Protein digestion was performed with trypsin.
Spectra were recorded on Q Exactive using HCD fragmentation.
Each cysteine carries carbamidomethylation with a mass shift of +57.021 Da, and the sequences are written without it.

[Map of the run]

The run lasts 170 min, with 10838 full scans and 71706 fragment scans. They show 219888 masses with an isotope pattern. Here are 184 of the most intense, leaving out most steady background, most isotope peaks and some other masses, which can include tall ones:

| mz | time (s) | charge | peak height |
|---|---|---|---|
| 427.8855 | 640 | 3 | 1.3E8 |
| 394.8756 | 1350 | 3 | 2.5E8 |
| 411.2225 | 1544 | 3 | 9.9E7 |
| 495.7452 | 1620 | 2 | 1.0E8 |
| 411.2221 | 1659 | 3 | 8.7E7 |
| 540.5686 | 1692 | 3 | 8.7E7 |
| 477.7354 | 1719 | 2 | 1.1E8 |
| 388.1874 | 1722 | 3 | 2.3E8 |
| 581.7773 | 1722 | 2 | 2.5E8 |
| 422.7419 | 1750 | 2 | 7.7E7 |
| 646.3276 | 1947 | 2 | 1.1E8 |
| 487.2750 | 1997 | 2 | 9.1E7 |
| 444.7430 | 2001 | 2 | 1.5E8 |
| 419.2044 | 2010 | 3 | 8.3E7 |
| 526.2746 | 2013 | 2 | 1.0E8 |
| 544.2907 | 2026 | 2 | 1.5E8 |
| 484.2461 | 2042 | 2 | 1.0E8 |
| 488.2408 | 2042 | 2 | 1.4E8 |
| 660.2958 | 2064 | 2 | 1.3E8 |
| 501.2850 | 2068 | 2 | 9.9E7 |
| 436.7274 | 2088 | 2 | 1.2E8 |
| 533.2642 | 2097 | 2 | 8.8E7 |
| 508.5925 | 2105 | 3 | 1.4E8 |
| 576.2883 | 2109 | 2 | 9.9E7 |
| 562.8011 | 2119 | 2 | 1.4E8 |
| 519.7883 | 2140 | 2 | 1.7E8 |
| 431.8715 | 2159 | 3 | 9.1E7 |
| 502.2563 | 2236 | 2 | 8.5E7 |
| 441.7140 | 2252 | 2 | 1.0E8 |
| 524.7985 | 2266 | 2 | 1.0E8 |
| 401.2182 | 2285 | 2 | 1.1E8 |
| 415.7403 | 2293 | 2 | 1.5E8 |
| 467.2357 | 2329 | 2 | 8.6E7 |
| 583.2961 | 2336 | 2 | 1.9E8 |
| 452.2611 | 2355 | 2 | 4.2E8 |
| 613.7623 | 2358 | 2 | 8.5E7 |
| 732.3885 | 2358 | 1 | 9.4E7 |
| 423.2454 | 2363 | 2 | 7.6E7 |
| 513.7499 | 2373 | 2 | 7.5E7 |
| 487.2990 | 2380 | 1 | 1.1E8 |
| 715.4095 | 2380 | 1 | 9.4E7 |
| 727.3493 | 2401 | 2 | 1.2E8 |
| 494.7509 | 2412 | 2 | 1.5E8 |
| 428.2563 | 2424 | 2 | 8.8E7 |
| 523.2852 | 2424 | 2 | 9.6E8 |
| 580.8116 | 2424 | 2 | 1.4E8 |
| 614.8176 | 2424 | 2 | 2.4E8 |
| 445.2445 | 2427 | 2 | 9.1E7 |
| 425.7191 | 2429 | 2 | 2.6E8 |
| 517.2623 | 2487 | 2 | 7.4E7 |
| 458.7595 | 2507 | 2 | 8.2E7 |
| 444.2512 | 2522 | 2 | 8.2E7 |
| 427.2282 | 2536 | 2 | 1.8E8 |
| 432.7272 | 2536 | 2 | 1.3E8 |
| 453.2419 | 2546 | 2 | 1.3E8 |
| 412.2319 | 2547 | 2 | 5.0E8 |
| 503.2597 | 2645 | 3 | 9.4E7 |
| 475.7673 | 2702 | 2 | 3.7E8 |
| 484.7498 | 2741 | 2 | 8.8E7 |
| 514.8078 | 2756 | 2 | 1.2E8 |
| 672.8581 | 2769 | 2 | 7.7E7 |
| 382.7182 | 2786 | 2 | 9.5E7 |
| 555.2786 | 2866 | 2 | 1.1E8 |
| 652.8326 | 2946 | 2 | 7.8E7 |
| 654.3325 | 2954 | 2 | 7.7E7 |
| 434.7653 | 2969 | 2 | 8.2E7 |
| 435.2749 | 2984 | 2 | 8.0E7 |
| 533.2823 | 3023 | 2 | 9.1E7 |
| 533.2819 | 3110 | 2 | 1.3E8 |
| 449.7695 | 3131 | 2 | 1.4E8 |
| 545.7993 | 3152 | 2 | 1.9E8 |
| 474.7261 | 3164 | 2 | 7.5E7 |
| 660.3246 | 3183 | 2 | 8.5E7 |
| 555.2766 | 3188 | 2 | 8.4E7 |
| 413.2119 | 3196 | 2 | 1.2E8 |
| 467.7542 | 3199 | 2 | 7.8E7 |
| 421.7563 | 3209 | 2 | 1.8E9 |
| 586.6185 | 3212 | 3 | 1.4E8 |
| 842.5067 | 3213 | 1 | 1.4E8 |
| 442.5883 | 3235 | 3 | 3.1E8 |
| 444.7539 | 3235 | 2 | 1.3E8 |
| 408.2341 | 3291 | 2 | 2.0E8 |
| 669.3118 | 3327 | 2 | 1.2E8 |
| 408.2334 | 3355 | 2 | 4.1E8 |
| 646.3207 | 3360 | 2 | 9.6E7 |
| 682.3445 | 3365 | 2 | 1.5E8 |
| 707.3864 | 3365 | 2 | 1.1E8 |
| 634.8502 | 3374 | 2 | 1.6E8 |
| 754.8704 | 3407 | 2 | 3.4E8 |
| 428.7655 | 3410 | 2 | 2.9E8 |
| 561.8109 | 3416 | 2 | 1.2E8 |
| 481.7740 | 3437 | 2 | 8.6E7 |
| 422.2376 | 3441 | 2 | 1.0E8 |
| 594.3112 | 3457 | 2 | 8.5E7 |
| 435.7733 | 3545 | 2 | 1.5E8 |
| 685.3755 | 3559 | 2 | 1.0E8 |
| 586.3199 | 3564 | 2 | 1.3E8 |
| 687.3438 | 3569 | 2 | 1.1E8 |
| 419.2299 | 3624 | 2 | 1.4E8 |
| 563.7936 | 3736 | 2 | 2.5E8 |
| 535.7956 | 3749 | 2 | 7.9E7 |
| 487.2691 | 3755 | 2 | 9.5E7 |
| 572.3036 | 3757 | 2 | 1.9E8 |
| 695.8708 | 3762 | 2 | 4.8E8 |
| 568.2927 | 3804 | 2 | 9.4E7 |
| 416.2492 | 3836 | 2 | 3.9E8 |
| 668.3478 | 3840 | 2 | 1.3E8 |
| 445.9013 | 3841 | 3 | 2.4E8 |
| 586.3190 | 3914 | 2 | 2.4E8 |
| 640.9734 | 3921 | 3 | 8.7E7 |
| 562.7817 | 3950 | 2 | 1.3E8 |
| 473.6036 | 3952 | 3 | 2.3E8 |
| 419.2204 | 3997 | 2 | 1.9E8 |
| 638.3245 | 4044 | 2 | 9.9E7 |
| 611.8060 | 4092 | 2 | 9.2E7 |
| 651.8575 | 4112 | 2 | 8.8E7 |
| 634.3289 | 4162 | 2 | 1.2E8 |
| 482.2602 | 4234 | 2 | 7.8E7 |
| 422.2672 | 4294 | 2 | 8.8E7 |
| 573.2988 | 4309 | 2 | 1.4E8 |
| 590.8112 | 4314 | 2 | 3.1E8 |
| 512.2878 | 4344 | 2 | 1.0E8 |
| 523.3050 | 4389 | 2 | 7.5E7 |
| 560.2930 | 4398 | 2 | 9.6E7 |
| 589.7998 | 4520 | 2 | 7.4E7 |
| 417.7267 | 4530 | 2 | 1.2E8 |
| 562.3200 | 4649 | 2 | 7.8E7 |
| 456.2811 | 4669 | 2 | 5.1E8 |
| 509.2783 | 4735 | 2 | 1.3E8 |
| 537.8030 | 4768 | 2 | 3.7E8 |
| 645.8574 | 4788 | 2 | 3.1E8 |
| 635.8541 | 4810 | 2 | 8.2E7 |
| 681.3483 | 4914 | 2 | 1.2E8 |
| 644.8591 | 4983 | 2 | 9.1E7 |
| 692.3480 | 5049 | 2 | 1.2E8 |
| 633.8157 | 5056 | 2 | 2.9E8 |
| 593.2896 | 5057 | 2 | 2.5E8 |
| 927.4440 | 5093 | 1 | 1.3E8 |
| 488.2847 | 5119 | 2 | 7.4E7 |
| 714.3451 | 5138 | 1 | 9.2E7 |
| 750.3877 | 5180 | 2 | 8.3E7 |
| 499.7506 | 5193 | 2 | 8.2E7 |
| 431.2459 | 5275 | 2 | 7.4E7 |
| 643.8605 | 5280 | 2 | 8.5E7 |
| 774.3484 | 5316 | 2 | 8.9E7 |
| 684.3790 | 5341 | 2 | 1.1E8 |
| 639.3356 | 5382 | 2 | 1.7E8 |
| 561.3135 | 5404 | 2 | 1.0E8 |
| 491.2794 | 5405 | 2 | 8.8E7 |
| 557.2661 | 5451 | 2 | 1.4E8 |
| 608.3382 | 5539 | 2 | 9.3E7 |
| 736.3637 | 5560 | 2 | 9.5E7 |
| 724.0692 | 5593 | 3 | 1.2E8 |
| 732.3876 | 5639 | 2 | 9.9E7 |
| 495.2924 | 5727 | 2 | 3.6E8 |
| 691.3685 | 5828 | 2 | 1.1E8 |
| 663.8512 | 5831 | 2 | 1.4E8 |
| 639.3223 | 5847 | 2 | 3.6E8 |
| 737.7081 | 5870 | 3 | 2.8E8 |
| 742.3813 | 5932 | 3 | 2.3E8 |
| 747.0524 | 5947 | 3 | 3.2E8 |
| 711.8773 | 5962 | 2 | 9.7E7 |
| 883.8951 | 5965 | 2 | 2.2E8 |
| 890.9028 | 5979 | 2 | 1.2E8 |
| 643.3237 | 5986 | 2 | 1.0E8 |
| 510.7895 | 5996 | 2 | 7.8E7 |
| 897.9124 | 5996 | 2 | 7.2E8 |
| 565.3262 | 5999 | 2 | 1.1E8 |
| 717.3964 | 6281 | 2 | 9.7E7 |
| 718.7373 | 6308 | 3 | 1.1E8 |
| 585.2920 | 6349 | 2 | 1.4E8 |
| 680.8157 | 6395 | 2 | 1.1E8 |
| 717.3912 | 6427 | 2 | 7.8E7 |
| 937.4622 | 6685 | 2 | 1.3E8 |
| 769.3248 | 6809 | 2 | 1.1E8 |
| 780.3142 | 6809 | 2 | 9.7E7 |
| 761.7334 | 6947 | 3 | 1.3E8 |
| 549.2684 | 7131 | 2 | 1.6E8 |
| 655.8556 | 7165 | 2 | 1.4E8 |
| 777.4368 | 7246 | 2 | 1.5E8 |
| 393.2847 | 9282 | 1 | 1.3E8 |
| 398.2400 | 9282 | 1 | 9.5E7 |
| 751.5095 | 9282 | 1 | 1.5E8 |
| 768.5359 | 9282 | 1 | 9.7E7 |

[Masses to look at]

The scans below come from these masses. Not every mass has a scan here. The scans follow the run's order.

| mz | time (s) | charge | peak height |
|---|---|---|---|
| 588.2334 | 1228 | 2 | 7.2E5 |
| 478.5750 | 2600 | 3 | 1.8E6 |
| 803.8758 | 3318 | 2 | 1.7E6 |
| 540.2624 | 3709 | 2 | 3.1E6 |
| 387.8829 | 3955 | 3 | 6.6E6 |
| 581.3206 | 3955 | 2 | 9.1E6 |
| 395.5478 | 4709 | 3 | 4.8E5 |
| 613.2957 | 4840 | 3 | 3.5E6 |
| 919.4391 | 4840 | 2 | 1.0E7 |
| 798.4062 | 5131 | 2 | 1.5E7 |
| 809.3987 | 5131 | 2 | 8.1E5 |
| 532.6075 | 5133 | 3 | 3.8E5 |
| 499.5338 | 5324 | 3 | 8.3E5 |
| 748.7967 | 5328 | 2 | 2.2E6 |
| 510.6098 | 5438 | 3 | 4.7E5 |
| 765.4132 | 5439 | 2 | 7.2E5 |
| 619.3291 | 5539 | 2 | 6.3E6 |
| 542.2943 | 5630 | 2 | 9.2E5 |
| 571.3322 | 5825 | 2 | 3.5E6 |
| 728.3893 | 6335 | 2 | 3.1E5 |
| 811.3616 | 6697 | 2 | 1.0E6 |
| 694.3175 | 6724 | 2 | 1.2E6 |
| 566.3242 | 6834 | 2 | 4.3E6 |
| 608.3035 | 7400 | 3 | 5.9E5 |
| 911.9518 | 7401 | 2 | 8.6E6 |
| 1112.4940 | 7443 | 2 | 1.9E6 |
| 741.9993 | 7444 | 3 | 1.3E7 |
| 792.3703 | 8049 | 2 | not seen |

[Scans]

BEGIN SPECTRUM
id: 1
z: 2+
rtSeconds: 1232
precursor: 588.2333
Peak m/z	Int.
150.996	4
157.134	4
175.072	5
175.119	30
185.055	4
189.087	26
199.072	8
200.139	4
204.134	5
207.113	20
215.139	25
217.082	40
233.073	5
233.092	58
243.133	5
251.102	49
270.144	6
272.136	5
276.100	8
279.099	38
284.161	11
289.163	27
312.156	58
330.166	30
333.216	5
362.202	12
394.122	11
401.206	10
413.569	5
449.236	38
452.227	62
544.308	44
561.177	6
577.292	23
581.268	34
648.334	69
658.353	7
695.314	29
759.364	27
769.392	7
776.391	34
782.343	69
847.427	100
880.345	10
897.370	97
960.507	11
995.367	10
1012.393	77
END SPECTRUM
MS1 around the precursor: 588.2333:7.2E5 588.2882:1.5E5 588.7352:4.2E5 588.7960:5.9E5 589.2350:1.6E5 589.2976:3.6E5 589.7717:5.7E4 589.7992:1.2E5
Peptide matches: {"YDDSNEYNR": 0.99}
Explained peaks: y1 +R at 175.119, y2 +N at 289.163, y3 +Y at 452.227, y4 +E at 581.268, y5 +N at 695.314, y6 +S at 782.343, y7 +D at 897.370, y8 +D at 1012.393, b2 +YD at 279.099, b3 +D at 394.122, y2-NH3 at 272.136, y7-NH3 at 880.345, y8-NH3 at 995.367, a2 at 251.102
Likely interfering peptide: DTIAQAQSGTGK, charge 2, m/z 588.80; its peaks: y2 at 204.134, b2 at 217.082, b3 at 330.166, y4 at 362.202, b4 at 401.206, y5 at 449.236, y6 at 577.292, y7 at 648.334, y8 at 776.391, y9 at 847.427, y10 at 960.507

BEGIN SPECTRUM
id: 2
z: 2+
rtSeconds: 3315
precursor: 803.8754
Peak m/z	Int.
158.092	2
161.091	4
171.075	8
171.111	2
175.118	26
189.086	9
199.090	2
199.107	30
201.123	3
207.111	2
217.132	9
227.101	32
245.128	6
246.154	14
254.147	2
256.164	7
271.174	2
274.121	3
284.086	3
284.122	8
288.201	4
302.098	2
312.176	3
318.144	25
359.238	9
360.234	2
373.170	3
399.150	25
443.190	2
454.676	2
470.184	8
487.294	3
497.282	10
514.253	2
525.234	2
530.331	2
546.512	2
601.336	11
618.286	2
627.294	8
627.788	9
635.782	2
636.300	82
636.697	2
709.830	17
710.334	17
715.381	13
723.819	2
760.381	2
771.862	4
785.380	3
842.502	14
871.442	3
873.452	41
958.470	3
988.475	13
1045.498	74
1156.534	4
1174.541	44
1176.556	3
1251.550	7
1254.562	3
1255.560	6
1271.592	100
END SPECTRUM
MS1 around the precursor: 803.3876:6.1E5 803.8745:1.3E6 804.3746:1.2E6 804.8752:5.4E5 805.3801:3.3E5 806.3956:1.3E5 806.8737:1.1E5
Peptide matches: {"TSFPEGDASNNQLAR": 0.99}
Explained peaks: y1 +R at 175.118, y2 +A at 246.154, y3 +L at 359.238, y4 +Q at 487.294, y5 +N at 601.336, y6 +N at 715.381, y8 +AS at 873.452, y9 +D at 988.475, y10 +G at 1045.498, y11 +E at 1174.541, y12 +P at 1271.592, y12^2 at 636.300, y13^2 +F at 709.830, b2 +TS at 189.086, y1-NH3 at 158.092, y7-NH3 at 785.380, y10-H2O^2 at 514.253, y11-H2O at 1156.534, y12-NH3 at 1254.562, y12-H2O^2 at 627.294, y12-NH3^2 at 627.788, b2-H2O at 171.075, b3-H2O at 318.144, a2 at 161.091, internal PE-CO at 199.107, internal FP-CO at 217.132, internal PE at 227.101, internal FP at 245.128, internal EGD-H2O at 284.086, internal PEG at 284.122, internal EGD at 302.098, internal PEGD at 399.150, internal PEGDA at 470.184, y13^2 13C at 710.334

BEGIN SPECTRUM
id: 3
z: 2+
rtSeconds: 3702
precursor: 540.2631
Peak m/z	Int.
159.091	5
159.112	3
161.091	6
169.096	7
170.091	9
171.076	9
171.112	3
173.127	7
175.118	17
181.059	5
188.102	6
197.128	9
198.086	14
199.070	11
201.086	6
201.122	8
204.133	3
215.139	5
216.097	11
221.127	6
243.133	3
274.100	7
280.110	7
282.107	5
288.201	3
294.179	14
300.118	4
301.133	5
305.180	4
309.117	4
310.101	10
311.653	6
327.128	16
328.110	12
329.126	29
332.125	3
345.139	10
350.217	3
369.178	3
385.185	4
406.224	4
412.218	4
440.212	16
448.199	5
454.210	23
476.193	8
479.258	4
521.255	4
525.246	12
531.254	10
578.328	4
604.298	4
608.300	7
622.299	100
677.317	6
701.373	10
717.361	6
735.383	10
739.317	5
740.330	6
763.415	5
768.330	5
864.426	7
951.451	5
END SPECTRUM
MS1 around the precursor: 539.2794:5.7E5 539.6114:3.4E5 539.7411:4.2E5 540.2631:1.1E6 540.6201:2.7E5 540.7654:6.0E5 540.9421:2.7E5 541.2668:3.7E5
Peptide matches: {"QSELPACFK": 0.99}
Explained peaks: y2 +FK at 294.179, y3 +C at 454.210, y4 +A at 525.246, y5 +P at 622.299, y5^2 at 311.653, y6 +L at 735.383, y7 +E at 864.426, y8 +S at 951.451, b2 +QS at 216.097, b3 +E at 345.139, b2-H2O at 198.086, b2-NH3 at 199.070, b3-H2O at 327.128, b3-NH3 at 328.110, b4-H2O at 440.212, b6-H2O at 608.300, b7-H2O at 768.330, a2 at 188.102, parent-H2O^2 at 531.254, internal PA at 169.096, internal EL-CO at 215.139, internal EL at 243.133, internal PAC at 329.126, internal PACF at 476.193

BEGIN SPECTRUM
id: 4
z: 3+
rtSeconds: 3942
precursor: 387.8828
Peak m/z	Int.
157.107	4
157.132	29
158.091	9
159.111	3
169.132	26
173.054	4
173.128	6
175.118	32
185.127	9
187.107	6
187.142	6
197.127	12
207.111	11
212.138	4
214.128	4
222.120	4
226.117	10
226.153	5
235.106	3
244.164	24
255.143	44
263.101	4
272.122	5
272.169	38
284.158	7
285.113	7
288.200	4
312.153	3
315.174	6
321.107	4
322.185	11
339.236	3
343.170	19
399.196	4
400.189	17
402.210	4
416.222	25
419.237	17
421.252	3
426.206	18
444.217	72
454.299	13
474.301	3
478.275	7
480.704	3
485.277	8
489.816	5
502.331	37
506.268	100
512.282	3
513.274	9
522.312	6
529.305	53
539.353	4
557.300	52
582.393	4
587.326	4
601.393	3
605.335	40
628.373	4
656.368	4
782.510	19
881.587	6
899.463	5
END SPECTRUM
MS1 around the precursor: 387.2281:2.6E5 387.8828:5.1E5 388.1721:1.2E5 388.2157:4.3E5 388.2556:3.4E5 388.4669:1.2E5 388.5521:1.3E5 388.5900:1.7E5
Peptide matches: {"RGETIVSFPR": 0.99}
Explained peaks: y1 +R at 175.118, y2 +P at 272.169, y3 +F at 419.237, y4 +S at 506.268, y5 +V at 605.335, b2 +RG at 214.128, b3 +E at 343.170, b4 +T at 444.217, b5 +I at 557.300, b6 +V at 656.368, y1-H2O at 157.107, y1-NH3 at 158.091, y2-NH3 at 255.143, y3-NH3 at 402.210, y5-H2O at 587.326, b4-H2O at 426.206, a3 at 315.174, a4 at 416.222, a5 at 529.305, a6 at 628.373, internal VS-CO at 159.111, internal VS at 187.107, internal SF-CO at 207.111, internal SF at 235.106

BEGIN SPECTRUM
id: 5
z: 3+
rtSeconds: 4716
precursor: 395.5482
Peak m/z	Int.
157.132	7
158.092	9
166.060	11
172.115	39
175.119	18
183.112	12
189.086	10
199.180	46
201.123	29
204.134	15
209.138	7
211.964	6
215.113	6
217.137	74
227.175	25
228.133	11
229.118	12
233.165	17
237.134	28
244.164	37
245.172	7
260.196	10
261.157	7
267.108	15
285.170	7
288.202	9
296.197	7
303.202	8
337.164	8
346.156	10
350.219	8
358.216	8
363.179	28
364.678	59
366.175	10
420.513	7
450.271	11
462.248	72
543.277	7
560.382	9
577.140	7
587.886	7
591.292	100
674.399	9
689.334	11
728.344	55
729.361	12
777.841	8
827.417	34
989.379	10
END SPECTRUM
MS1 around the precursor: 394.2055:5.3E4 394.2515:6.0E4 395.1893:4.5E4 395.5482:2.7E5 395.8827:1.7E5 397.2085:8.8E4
Peptide matches: {"MLIVHEVMGR": 0.99}
Explained peaks: y1 +R at 175.119, y3 +MG at 363.179, y4 +V at 462.248, y5 +E at 591.292, y6 +H at 728.344, y6^2 at 364.678, y7 +V at 827.417, b3 +MLI at 358.216, y1-NH3 at 158.092, y2-NH3 at 215.113, y3-NH3 at 346.156, a2 at 217.137, internal LI-CO at 199.180, internal EV-CO at 201.123, internal VH-CO at 209.138, internal LI at 227.175, internal EV at 229.118, internal VH at 237.134, internal HE at 267.108, internal IVH at 350.219, internal VHE at 366.175

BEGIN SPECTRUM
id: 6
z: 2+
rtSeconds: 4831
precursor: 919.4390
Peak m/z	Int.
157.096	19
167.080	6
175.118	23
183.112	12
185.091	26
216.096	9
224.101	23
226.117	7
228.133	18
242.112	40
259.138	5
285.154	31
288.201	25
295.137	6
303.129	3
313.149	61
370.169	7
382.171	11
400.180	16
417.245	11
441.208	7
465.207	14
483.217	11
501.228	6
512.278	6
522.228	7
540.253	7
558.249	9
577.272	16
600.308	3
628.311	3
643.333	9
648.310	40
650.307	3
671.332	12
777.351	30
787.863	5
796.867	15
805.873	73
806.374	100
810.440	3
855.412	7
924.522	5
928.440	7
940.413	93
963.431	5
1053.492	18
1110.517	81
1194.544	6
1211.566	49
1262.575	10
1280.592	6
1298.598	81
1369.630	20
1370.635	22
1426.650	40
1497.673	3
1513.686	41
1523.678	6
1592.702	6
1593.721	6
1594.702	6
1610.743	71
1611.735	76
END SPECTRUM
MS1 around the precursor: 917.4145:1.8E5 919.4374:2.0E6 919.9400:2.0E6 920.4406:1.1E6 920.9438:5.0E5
Peptide matches: {"GAVPSGASTGIYEACELR": 0.99}
Explained peaks: y1 +R at 175.118, y2 +L at 288.201, y3 +E at 417.245, y4 +C at 577.272, y5 +A at 648.310, y6 +E at 777.351, y7 +Y at 940.413, y8 +I at 1053.492, y9 +G at 1110.517, y10 +T at 1211.566, y11 +S at 1298.598, y12 +A at 1369.630, y13 +G at 1426.650, y14 +S at 1513.686, y15 +P at 1610.743, y15^2 at 805.873, y16^2 +V at 855.412, b3 +GAV at 228.133, y10-NH3 at 1194.544, y11-H2O at 1280.592, y15-NH3 at 1593.721, y15-H2O^2 at 796.867, internal PS-CO at 157.096, internal PS-H2O at 167.080, internal PS at 185.091, internal SGA at 216.096, internal PSG-H2O at 224.101, internal PSG at 242.112, internal SGAS at 303.129, internal PSGA at 313.149, internal PSGAS at 400.180, internal PSGAST at 501.228, y15^2 13C at 806.374, y12 13C at 1370.635, y15 13C at 1611.735

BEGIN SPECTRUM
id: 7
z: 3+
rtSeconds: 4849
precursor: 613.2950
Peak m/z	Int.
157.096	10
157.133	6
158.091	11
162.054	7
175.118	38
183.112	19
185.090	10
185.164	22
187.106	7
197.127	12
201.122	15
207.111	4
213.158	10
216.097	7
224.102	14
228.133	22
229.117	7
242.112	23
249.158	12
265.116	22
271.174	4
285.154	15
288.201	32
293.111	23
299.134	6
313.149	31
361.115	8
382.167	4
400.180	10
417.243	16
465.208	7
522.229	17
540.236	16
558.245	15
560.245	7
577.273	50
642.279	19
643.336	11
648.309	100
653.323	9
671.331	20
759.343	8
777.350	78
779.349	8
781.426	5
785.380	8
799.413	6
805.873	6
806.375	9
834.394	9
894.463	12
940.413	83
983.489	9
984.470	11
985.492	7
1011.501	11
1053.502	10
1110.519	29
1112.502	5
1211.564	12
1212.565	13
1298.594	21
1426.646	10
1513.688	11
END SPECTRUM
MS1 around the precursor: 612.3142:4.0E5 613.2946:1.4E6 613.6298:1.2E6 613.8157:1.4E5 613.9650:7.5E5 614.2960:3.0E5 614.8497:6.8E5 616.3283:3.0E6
Same neutral mass as scan 6, at another charge and at about the same time. The peaks in common include that scan's y7, y8, y9, y10, y11, y13, y14 and y15^2.
Peptide matches: {"GAVPSGASTGIYEACELR": 0.99}
Explained peaks: y1 +R at 175.118, y2 +L at 288.201, y3 +E at 417.243, y4 +C at 577.273, y5 +A at 648.309, y6 +E at 777.350, y7 +Y at 940.413, y8 +I at 1053.502, y9 +G at 1110.519, y10 +T at 1211.564, y11 +S at 1298.594, y13 +GA at 1426.646, y14 +S at 1513.688, y15^2 +P at 805.873, b3 +GAV at 228.133, b10 at 785.380, y1-NH3 at 158.091, y2-NH3 at 271.174, y4-NH3 at 560.245, y6-H2O at 759.343, internal PS-CO at 157.096, internal PS at 185.090, internal VP at 197.127, internal SGA at 216.097, internal PSG-H2O at 224.102, internal PSG at 242.112, internal YE-CO at 265.116, internal YE at 293.111, internal PSGA at 313.149, internal EAC at 361.115, internal PSGAS at 400.180, y15^2 13C at 806.375, y10 13C at 1212.565

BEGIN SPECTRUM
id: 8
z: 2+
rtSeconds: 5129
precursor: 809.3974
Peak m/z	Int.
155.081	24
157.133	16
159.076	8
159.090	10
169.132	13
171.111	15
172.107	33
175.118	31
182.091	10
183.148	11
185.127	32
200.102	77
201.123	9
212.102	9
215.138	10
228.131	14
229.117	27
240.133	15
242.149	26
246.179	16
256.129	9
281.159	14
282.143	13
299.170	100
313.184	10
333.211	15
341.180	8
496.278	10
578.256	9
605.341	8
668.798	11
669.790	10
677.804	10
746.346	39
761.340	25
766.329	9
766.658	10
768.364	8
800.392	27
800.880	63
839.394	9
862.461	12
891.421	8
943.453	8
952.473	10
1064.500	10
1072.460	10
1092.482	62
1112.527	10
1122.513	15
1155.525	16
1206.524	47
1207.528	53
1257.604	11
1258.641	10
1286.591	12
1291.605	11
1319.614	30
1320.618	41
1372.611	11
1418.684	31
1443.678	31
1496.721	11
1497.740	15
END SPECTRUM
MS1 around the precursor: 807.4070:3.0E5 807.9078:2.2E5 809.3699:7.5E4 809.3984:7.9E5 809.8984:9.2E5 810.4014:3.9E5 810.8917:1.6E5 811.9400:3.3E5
Peptide matches: {"QAVINPDNTFYSVK with a sodium ion in place of a proton (+21.982 Da) (unlocalised)": 0.90}
Explained peaks: y2 +VK at 246.179, y3 +S at 333.211, y4 +Y at 496.278, y9 at 1092.482, y10 +N at 1206.524, y11 +I at 1319.614, y12 +V at 1418.684, b2 +QA at 200.102, b3 +V at 299.170, b10 at 1122.513, b12 +YS at 1372.611, b2-H2O at 182.091, b3-H2O at 281.159, b3-NH3 at 282.143, b6-H2O at 605.341, a2 at 172.107, parent-H2O^2 at 800.392, parent-NH3^2 at 800.880, internal AV at 171.111, internal NP at 212.102, internal IN at 228.131, y10 13C at 1207.528, y11 13C at 1320.618

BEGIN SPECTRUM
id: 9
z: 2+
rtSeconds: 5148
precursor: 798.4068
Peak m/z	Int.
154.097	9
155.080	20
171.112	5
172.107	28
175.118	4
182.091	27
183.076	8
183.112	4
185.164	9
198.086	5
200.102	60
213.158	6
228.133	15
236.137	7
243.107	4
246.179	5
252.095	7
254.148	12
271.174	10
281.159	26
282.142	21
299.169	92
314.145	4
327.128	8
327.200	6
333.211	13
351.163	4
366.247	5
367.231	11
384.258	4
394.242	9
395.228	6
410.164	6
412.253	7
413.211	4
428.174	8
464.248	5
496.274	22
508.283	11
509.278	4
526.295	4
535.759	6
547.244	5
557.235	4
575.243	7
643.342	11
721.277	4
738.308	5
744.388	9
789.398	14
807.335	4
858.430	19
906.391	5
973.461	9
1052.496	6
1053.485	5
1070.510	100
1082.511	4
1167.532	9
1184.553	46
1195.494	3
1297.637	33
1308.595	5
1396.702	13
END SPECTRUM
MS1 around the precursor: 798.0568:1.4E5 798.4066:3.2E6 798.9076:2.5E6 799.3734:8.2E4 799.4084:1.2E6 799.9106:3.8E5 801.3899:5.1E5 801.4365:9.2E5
Against scan 8, this peptide measures about 21.98 Da lighter. Recurring here: that scan's b2, b3, y2, y3 and y4. Shifted by that mass: scan 8's y9 to 1070.510, y10 to 1184.553, y11 to 1297.637, y12 to 1396.702.
Peptide matches: {"QAVINPDNTFYSVK": 0.99}
Explained peaks: y2 +VK at 246.179, y3 +S at 333.211, y4 +Y at 496.274, y5 +F at 643.342, y6 +T at 744.388, y7 +N at 858.430, y8 +D at 973.461, y9 +P at 1070.510, y9^2 at 535.759, y10 +N at 1184.553, y11 +I at 1297.637, y12 +V at 1396.702, b2 +QA at 200.102, b3 +V at 299.169, b4 +I at 412.253, b5 +N at 526.295, y9-H2O at 1052.496, y9-NH3 at 1053.485, y10-NH3 at 1167.532, b2-H2O at 182.091, b2-NH3 at 183.076, b3-H2O at 281.159, b3-NH3 at 282.142, b4-H2O at 394.242, b4-NH3 at 395.228, b5-H2O at 508.283, b10-H2O at 1082.511, a2 at 172.107, a3 at 271.174, a4 at 384.258, parent-H2O^2 at 789.398, internal AV at 171.112, internal VI-CO at 185.164, internal VI at 213.158, internal IN at 228.133, internal NPD at 327.128, internal VIN at 327.200, internal PDNT at 428.174, internal PDNTF at 575.243, internal PDNTFY at 738.308

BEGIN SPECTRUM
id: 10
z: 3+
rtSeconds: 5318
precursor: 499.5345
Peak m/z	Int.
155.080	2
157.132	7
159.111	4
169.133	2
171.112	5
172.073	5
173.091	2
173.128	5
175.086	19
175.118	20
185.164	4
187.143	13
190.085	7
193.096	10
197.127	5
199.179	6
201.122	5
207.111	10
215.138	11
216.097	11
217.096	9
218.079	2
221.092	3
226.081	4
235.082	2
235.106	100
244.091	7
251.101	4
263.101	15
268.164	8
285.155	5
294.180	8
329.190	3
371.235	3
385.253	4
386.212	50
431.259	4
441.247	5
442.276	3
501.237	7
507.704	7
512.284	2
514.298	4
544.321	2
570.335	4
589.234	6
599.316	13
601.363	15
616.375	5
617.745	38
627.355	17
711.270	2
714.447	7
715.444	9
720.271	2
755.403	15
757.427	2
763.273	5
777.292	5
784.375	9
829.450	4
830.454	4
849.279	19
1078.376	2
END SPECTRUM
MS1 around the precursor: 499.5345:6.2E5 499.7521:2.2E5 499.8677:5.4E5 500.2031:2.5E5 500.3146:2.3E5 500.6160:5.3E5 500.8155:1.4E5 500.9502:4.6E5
Peptide matches: {"DFGYSFPCDGPGR, carrying a sodium ion in place of a proton (+21.982 Da) at an undetermined site": 0.90}
Explained peaks: y1 +R at 175.118, y3 +PG at 329.190, y4 +G at 386.212, y9^2 at 507.704, y10^2 +Y at 589.234, y11^2 +G at 617.745, b2 +DF at 263.101, y7-NH3 at 763.273, a2 at 235.106, internal GP at 155.080, internal GY-CO at 193.096, internal GY at 221.092, internal YS at 251.101

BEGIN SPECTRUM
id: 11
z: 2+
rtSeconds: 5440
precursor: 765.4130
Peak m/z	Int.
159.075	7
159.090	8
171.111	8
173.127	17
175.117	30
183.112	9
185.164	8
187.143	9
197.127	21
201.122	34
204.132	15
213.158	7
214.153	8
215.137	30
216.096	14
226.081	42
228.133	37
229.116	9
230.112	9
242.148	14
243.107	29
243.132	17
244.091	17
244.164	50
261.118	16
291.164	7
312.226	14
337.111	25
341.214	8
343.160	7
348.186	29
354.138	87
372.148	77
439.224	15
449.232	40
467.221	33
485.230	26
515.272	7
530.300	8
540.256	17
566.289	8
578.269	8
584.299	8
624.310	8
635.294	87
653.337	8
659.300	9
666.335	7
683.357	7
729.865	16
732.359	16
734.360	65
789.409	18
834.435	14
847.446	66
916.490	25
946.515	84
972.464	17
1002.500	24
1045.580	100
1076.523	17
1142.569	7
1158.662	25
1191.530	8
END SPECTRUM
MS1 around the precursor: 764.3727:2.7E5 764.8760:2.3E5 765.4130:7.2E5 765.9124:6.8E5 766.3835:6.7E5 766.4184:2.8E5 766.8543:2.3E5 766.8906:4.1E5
Peptide matches: {"ENQIVVLVGETGSGK": 0.99}
Explained peaks: y2 +GK at 204.132, y3 +S at 291.164, y4 +G at 348.186, y5 +T at 449.232, y6 +E at 578.269, y7 +G at 635.294, y8 +V at 734.360, y9 +L at 847.446, y10 +V at 946.515, y11 +V at 1045.580, y12 +I at 1158.662, b2 +EN at 244.091, b3 +Q at 372.148, b4 +I at 485.230, b5 +V at 584.299, b2-H2O at 226.081, b3-H2O at 354.138, b4-H2O at 467.221, b5-H2O at 566.289, b6-NH3 at 666.335, a2 at 216.096, internal TG at 159.075, internal IV-CO at 185.164, internal IV at 213.158, internal QI-CO at 214.153, internal QI at 242.148, internal NQ at 243.107, internal IVV at 312.226, internal QIV at 341.214

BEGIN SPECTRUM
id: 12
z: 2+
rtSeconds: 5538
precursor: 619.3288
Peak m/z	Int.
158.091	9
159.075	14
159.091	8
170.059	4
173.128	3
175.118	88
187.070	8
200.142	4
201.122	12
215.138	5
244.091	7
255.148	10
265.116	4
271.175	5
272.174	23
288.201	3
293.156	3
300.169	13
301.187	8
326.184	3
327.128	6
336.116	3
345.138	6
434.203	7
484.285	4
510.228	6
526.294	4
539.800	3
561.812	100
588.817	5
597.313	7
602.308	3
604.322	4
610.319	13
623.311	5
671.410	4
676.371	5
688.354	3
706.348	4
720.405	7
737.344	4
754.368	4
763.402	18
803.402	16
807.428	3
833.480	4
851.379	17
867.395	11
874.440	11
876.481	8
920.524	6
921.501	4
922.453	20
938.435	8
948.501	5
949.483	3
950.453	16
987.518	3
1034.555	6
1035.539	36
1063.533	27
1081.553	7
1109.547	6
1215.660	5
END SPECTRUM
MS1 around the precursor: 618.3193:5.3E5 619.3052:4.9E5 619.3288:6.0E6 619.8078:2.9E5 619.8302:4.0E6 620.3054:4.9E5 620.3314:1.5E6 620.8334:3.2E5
Peptide matches: unknown

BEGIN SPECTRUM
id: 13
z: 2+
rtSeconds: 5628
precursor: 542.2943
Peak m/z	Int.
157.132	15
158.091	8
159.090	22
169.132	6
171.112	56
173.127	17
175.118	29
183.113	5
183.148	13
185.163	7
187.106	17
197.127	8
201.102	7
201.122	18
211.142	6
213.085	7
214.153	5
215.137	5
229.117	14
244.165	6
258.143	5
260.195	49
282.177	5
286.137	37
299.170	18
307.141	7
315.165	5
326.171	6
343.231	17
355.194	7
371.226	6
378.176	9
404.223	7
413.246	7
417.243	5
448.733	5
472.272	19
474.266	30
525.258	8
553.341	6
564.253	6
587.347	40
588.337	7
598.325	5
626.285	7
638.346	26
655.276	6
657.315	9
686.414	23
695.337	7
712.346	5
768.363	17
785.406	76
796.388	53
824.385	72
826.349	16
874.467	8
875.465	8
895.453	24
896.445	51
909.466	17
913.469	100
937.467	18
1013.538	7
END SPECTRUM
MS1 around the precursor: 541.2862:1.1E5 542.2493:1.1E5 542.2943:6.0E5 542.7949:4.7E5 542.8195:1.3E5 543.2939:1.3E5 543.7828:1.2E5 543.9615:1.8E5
Peptide matches: {"AVQFLNEIK and a sodium ion in place of a proton (+21.982 Da), position not fixed by the fragments": 0.90}
Explained peaks: y2 +IK at 260.195, y4 +NE[Cation:Na] at 525.258, y5 +L at 638.346, y6 +F at 785.406, y7 +Q at 913.469, b2 +AV at 171.112, b3 +Q at 299.170, b7 at 824.385, b8 +I at 937.467, y7-H2O at 895.453, y7-NH3 at 896.445, a7 at 796.388

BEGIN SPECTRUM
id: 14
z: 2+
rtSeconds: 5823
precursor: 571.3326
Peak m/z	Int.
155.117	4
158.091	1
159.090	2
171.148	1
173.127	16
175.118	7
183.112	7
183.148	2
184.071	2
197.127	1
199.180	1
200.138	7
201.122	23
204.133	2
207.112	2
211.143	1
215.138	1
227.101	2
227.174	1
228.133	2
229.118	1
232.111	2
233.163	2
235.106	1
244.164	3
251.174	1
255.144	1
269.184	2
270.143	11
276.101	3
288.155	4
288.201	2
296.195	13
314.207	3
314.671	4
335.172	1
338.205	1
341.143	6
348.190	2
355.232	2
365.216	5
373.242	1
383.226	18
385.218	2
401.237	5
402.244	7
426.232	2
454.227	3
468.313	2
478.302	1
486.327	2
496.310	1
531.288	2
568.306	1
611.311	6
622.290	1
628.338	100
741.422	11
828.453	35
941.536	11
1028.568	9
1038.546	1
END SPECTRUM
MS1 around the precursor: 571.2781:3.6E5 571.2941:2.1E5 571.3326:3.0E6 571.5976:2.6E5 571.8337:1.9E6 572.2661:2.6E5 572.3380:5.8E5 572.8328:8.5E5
Peptide matches: {"LSLSIPENIR": 0.99}
Explained peaks: y1 +R at 175.118, y2 +I at 288.201, y3 +N at 402.244, y4 +E at 531.288, y5 +P at 628.338, y5^2 at 314.671, y6 +I at 741.422, y7 +S at 828.453, y8 +L at 941.536, y9 +S at 1028.568, b2 +LS at 201.122, b3 +L at 314.207, b4 +S at 401.237, y1-NH3 at 158.091, y3-NH3 at 385.218, y5-NH3 at 611.311, b2-H2O at 183.112, b3-H2O at 296.195, b4-H2O at 383.226, b5-H2O at 496.310, a2 at 173.127, a4 at 373.242, internal IP-CO at 183.148, internal NI-CO at 200.138, internal IP at 211.143, internal PE at 227.101, internal NI at 228.133, internal SLS-H2O at 270.143, internal SLS at 288.155, internal PEN at 341.143, internal IPEN at 454.227

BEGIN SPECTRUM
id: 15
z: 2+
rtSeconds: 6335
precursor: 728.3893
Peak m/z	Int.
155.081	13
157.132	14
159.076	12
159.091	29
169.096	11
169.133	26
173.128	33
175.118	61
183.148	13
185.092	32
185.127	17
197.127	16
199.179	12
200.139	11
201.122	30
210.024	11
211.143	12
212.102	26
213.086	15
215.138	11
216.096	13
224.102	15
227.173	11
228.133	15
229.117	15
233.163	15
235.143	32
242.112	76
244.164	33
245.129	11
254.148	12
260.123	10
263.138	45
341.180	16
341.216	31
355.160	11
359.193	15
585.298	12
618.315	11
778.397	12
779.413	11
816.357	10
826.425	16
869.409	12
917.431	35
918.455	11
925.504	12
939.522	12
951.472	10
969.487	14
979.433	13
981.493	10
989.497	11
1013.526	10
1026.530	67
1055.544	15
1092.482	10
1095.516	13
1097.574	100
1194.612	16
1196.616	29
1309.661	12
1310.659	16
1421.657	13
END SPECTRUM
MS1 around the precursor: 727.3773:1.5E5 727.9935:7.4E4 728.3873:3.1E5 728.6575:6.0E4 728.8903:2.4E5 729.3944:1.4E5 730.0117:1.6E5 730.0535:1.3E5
Peptide matches: no reliable match

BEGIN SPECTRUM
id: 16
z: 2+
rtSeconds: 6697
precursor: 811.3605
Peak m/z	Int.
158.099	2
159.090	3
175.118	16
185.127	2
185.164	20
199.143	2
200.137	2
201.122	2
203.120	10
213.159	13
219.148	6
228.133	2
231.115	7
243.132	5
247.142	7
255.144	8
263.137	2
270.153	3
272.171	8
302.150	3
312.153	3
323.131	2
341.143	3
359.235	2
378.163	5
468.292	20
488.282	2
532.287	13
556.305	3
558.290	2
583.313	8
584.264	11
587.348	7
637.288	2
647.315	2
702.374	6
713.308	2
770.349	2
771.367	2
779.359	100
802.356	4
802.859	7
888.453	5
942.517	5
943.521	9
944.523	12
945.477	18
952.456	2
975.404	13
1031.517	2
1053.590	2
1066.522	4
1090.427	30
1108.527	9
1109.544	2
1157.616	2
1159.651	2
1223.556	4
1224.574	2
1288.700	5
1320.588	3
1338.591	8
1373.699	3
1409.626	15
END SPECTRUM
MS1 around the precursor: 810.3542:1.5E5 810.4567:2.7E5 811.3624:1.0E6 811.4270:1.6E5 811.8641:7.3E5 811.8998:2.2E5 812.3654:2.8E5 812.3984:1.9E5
Peptide matches: {"VFISDEFDDLM[Oxidation]PR + a sodium ion in place of a proton (+21.982 Da) (site open)": 0.90}
Explained peaks: y1 +R at 175.118, y2 +P at 272.171, y4 +LM[Oxidation] at 532.287, y5 +D at 647.315, b2 +VF at 247.142, b5 +ISD[Cation:Na] at 584.264, b6 +E at 713.308, b8 +FD at 975.404, b9 +D at 1090.427, y2-NH3 at 255.144, y4-CH4SO at 468.292, y5-CH4SO at 583.313, a2 at 219.148, parent-CH4SO^2 at 779.359, parent-H2O^2 at 802.356, parent-H2O^2 13C at 802.859

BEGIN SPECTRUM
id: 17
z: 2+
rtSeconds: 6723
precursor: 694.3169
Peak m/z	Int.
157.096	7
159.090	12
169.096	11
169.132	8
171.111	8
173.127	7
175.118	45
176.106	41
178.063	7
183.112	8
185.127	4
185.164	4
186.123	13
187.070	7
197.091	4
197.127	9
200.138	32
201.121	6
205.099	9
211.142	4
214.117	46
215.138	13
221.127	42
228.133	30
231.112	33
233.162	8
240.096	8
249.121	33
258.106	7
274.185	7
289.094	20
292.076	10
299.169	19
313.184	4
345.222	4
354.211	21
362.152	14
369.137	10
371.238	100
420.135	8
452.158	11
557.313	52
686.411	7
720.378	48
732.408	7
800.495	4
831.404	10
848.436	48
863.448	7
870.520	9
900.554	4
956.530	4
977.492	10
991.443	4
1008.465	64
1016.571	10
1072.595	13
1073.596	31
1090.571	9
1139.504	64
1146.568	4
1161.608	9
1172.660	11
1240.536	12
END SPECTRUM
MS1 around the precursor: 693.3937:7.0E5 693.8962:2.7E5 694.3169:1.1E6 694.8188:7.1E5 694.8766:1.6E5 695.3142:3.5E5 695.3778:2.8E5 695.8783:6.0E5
Peptide matches: {"FTMCQYWPVR": 0.99}
Explained peaks: y1 +R at 175.118, y2 +V at 274.185, y3 +P at 371.238, y4 +W at 557.313, y5 +Y at 720.378, y6 +Q at 848.436, y7 +C at 1008.465, y8 +M at 1139.504, b2 +FT at 249.121, y3-NH3 at 354.211, y6-NH3 at 831.404, y7-NH3 at 991.443, b2-H2O at 231.112, b3-H2O at 362.152, a2 at 221.127, internal PV-CO at 169.132, internal PV at 197.127, internal CQ at 289.094, internal MC at 292.076, internal MCQ at 420.135, internal CQY at 452.158, immonium W at 159.090

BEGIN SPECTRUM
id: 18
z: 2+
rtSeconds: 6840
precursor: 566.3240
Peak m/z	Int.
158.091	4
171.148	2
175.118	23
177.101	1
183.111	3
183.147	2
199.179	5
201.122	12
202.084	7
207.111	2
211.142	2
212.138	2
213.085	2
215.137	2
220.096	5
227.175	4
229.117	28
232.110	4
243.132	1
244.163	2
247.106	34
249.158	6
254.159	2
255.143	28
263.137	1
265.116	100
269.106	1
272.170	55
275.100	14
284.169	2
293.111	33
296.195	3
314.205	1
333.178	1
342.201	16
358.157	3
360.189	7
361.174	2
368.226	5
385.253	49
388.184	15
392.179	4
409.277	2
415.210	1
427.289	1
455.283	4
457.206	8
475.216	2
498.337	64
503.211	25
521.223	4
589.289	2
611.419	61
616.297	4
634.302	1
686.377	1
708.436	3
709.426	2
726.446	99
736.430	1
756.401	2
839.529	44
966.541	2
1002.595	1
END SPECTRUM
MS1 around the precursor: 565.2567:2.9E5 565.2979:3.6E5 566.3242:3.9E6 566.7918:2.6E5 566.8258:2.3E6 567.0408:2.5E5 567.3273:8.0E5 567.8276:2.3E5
Peptide matches: no confident match

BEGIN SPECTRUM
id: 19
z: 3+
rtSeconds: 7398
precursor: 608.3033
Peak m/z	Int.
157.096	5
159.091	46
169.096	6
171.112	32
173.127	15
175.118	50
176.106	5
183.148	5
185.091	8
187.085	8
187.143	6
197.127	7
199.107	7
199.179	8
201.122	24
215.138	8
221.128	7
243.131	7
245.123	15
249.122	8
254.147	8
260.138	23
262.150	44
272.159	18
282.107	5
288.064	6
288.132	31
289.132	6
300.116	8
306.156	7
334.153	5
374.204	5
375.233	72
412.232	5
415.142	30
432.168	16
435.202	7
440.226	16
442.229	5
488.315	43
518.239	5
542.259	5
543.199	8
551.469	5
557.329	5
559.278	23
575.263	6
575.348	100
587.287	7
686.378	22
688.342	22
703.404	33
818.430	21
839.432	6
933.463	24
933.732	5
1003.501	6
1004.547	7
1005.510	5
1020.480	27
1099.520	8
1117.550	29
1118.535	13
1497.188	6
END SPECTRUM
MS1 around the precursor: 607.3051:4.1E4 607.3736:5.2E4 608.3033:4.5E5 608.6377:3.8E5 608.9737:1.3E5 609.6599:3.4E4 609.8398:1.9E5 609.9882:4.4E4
Peptide matches: {"GLTWFTPSDDQSLISR": 0.99}
Explained peaks: y1 +R at 175.118, y2 +S at 262.150, y3 +I at 375.233, y4 +L at 488.315, y5 +S at 575.348, y6 +Q at 703.404, y7 +D at 818.430, y8 +D at 933.463, y9 +S at 1020.480, y10 +P at 1117.550, y10^2 at 559.278, b2 +GL at 171.112, b3 +T at 272.159, y2-NH3 at 245.123, y5-H2O at 557.329, y6-NH3 at 686.378, y10-H2O at 1099.520, b3-H2O at 254.147, b4-H2O at 440.226, b5-H2O at 587.287, b6-H2O at 688.342, internal PS-CO at 157.096, internal SL-CO at 173.127, internal PS at 185.091, internal LT-CO at 187.143, internal LT-H2O at 197.127, internal TP at 199.107, internal SL at 201.122, internal LT at 215.138, internal FT-CO at 221.128, internal FT at 249.122, internal TW-CO at 260.138, internal PSD-H2O at 282.107, internal TW at 288.132, internal PSD at 300.116, internal WF-CO at 306.156, internal WF at 334.153, internal PSDD at 415.142, internal TWF at 435.202, internal PSDDQ at 543.199, immonium W at 159.091

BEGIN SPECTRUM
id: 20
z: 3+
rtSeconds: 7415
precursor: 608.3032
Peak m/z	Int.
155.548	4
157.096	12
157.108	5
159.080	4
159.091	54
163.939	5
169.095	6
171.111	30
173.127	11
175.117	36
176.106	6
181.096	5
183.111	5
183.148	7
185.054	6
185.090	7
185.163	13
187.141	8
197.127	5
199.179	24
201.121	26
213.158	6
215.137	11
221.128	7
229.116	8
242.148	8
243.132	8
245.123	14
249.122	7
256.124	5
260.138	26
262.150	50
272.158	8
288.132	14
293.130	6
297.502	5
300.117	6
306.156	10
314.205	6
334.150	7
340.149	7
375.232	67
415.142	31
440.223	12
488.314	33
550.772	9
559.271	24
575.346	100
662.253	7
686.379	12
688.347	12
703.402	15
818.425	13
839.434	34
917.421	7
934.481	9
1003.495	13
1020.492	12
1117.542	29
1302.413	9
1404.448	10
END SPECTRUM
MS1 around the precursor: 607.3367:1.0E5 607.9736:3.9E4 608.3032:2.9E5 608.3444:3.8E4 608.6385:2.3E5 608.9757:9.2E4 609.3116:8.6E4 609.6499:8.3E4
Same precursor as scan 19 and at about the same time. The peaks in common include that scan's y3, y4, y5, y6, y7, y9, y10 and y10^2.
Peptide matches: {"GLTWFTPSDDQSLISR": 0.99}
Explained peaks: y1 +R at 175.117, y2 +S at 262.150, y3 +I at 375.232, y4 +L at 488.314, y5 +S at 575.346, y6 +Q at 703.402, y7 +D at 818.425, y9 +SD at 1020.492, y10 +P at 1117.542, y10^2 at 559.271, b2 +GL at 171.111, b3 +T at 272.158, y1-H2O at 157.108, y2-NH3 at 245.123, y6-NH3 at 686.379, b4-H2O at 440.223, b6-H2O at 688.347, internal PS-CO at 157.096, internal SL-CO at 173.127, internal SL-H2O at 183.111, internal PS at 185.090, internal LT-CO at 187.141, internal LT-H2O at 197.127, internal SL at 201.121, internal LT at 215.137, internal FT-CO at 221.128, internal FT at 249.122, internal TW-CO at 260.138, internal TW at 288.132, internal PSD at 300.117, internal WF-CO at 306.156, internal SLI at 314.205, internal WF at 334.150, internal PSDD at 415.142, immonium W at 159.091

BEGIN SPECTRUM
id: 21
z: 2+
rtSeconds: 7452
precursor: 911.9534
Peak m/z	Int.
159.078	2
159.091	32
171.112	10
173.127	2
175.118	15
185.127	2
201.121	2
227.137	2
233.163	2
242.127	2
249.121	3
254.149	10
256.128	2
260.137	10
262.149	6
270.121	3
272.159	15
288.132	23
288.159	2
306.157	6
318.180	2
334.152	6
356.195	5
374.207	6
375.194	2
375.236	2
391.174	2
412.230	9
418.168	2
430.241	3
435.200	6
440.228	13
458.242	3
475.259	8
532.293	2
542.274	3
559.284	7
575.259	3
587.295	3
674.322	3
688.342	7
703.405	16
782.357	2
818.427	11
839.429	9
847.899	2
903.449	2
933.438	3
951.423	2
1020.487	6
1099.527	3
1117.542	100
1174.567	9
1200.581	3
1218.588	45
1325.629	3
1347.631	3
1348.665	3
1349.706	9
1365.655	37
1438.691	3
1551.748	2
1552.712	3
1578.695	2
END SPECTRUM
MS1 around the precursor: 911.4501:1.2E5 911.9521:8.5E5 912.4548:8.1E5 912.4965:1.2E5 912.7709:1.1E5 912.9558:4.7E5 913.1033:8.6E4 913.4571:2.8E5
Same neutral mass as scan 19, in a different charge state. Recurring here: scan 19's b3, y1, y2, y3, y6, y7, y9 and y10.
Peptide matches: {"GLTWFTPSDDQSLISR": 0.99}
Explained peaks: y1 +R at 175.118, y2 +S at 262.149, y3 +I at 375.236, y6 +QSL at 703.405, y7 +D at 818.427, y9 +SD at 1020.487, y10 +P at 1117.542, y11 +T at 1218.588, y12 +F at 1365.655, b2 +GL at 171.112, b3 +T at 272.159, y10-H2O at 1099.527, y11-H2O at 1200.581, y12-H2O^2 at 674.322, b3-H2O at 254.149, b4-H2O at 440.228, b5-H2O at 587.295, b6-H2O at 688.342, internal SL-CO at 173.127, internal SL at 201.121, internal FT at 249.121, internal TW-CO at 260.137, internal TW-H2O at 270.121, internal TW at 288.132, internal WF-CO at 306.157, internal WF at 334.152, internal TWF at 435.200, immonium W at 159.091

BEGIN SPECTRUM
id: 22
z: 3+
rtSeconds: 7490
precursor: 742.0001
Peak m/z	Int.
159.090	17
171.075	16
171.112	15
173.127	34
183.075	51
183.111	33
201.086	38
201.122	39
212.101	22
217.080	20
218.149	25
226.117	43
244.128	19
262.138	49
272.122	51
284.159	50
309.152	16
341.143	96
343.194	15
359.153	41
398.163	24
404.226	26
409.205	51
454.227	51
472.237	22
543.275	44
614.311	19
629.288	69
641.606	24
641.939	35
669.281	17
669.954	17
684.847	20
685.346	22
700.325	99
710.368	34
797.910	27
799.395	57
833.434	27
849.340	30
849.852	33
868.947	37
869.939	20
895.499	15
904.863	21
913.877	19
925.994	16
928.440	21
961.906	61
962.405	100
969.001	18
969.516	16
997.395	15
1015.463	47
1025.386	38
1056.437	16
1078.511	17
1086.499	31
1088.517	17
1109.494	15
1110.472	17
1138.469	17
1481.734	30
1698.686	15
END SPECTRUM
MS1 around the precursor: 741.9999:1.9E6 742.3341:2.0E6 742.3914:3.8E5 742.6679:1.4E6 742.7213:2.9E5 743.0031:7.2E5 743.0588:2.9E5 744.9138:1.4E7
Peptide matches: {"LSTPQGDCSGLASEVAGYFDK, carrying a sodium ion in place of a proton (+21.982 Da) at an undetermined site": 0.90}
Explained peaks: y2 +DK at 262.138, y3 +F at 409.205, y5 +GY at 629.288, y6 +A at 700.325, y7 +V at 799.395, y8 +E at 928.440, y9 +S at 1015.463, y10 +A at 1086.499, y18^2 at 961.906, y18^3 at 641.606, b2 +LS at 201.122, b10 at 1025.386, b11 +L at 1138.469, y2-H2O at 244.128, y17-NH3^2 at 904.863, b2-H2O at 183.111, b3-H2O at 284.159, a2 at 173.127, a10 at 997.395, a11 at 1110.472, y18^3 13C at 641.939, y18^2 13C at 962.405

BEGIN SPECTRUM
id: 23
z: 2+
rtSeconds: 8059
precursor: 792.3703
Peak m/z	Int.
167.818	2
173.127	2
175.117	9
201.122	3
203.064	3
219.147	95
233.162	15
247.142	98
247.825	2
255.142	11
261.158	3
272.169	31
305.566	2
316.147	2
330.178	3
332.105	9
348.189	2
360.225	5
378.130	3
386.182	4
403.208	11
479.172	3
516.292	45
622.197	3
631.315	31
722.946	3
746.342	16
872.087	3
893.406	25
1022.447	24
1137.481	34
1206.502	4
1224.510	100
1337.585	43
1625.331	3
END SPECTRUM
Against scan 16, the neutral mass is about 37.98 Da lighter. The peaks in common include scan 16's b2, y1 and y2.
Peptide matches: {"VFISDEFDDLMPR": 0.99}
Explained peaks: y1 +R at 175.117, y2 +P at 272.169, y3 +M at 403.208, y4 +L at 516.292, y5 +D at 631.315, y6 +D at 746.342, y7 +F at 893.406, y8 +E at 1022.447, y9 +D at 1137.481, y10 +S at 1224.510, y11 +I at 1337.585, b2 +VF at 247.142, b3 +I at 360.225, y2-NH3 at 255.142, y3-NH3 at 386.182, y10-H2O at 1206.502, a2 at 219.147, internal IS-CO at 173.127, internal IS at 201.122, internal SD at 203.064, internal FI-CO at 233.162, internal FI at 261.158, internal ISD at 316.147, internal FIS-H2O at 330.178, internal SDE at 332.105, internal FIS at 348.189, internal SDEF at 479.172

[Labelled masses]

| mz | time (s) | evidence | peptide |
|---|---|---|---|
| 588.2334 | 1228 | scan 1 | YDDSNEYNR |
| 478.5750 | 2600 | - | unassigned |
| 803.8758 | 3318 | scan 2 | TSFPEGDASNNQLAR |
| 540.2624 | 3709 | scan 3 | QSELPACFK |
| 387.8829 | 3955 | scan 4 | RGETIVSFPR |
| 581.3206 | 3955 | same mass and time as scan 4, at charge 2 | RGETIVSFPR |
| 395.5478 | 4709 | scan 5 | MLIVHEVMGR |
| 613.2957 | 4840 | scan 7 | GAVPSGASTGIYEACELR |
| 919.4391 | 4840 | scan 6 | GAVPSGASTGIYEACELR |
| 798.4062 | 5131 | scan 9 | QAVINPDNTFYSVK |
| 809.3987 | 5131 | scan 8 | QAVINPDNTFYSVK + a sodium ion in place of a proton (+21.982 Da) (site open) |
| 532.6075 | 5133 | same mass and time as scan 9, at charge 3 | QAVINPDNTFYSVK |
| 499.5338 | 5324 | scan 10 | DFGYSFPCDGPGR plus a sodium ion in place of a proton (+21.982 Da), site not determined |
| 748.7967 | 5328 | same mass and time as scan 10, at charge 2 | DFGYSFPCDGPGR + a sodium ion in place of a proton (+21.982 Da) (site open) |
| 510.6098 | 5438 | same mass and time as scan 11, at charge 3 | ENQIVVLVGETGSGK |
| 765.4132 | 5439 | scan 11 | ENQIVVLVGETGSGK |
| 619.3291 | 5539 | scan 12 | unassigned |
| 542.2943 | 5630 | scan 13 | AVQFLNEIK, carrying a sodium ion in place of a proton (+21.982 Da) at an undetermined site |
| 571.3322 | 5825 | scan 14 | LSLSIPENIR |
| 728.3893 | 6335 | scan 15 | unassigned |
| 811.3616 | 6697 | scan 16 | VFISDEFDDLM[Oxidation]PR, carrying a sodium ion in place of a proton (+21.982 Da) at an undetermined site |
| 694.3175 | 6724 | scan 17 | FTMCQYWPVR |
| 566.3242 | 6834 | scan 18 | unassigned |
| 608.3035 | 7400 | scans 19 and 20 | GLTWFTPSDDQSLISR |
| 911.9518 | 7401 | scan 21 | GLTWFTPSDDQSLISR |
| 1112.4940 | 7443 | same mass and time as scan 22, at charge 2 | LSTPQGDCSGLASEVAGYFDK + a sodium ion in place of a proton (+21.982 Da) (site open) |
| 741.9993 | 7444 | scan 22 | LSTPQGDCSGLASEVAGYFDK, carrying a sodium ion in place of a proton (+21.982 Da) at an undetermined site |
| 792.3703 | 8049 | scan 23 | VFISDEFDDLMPR |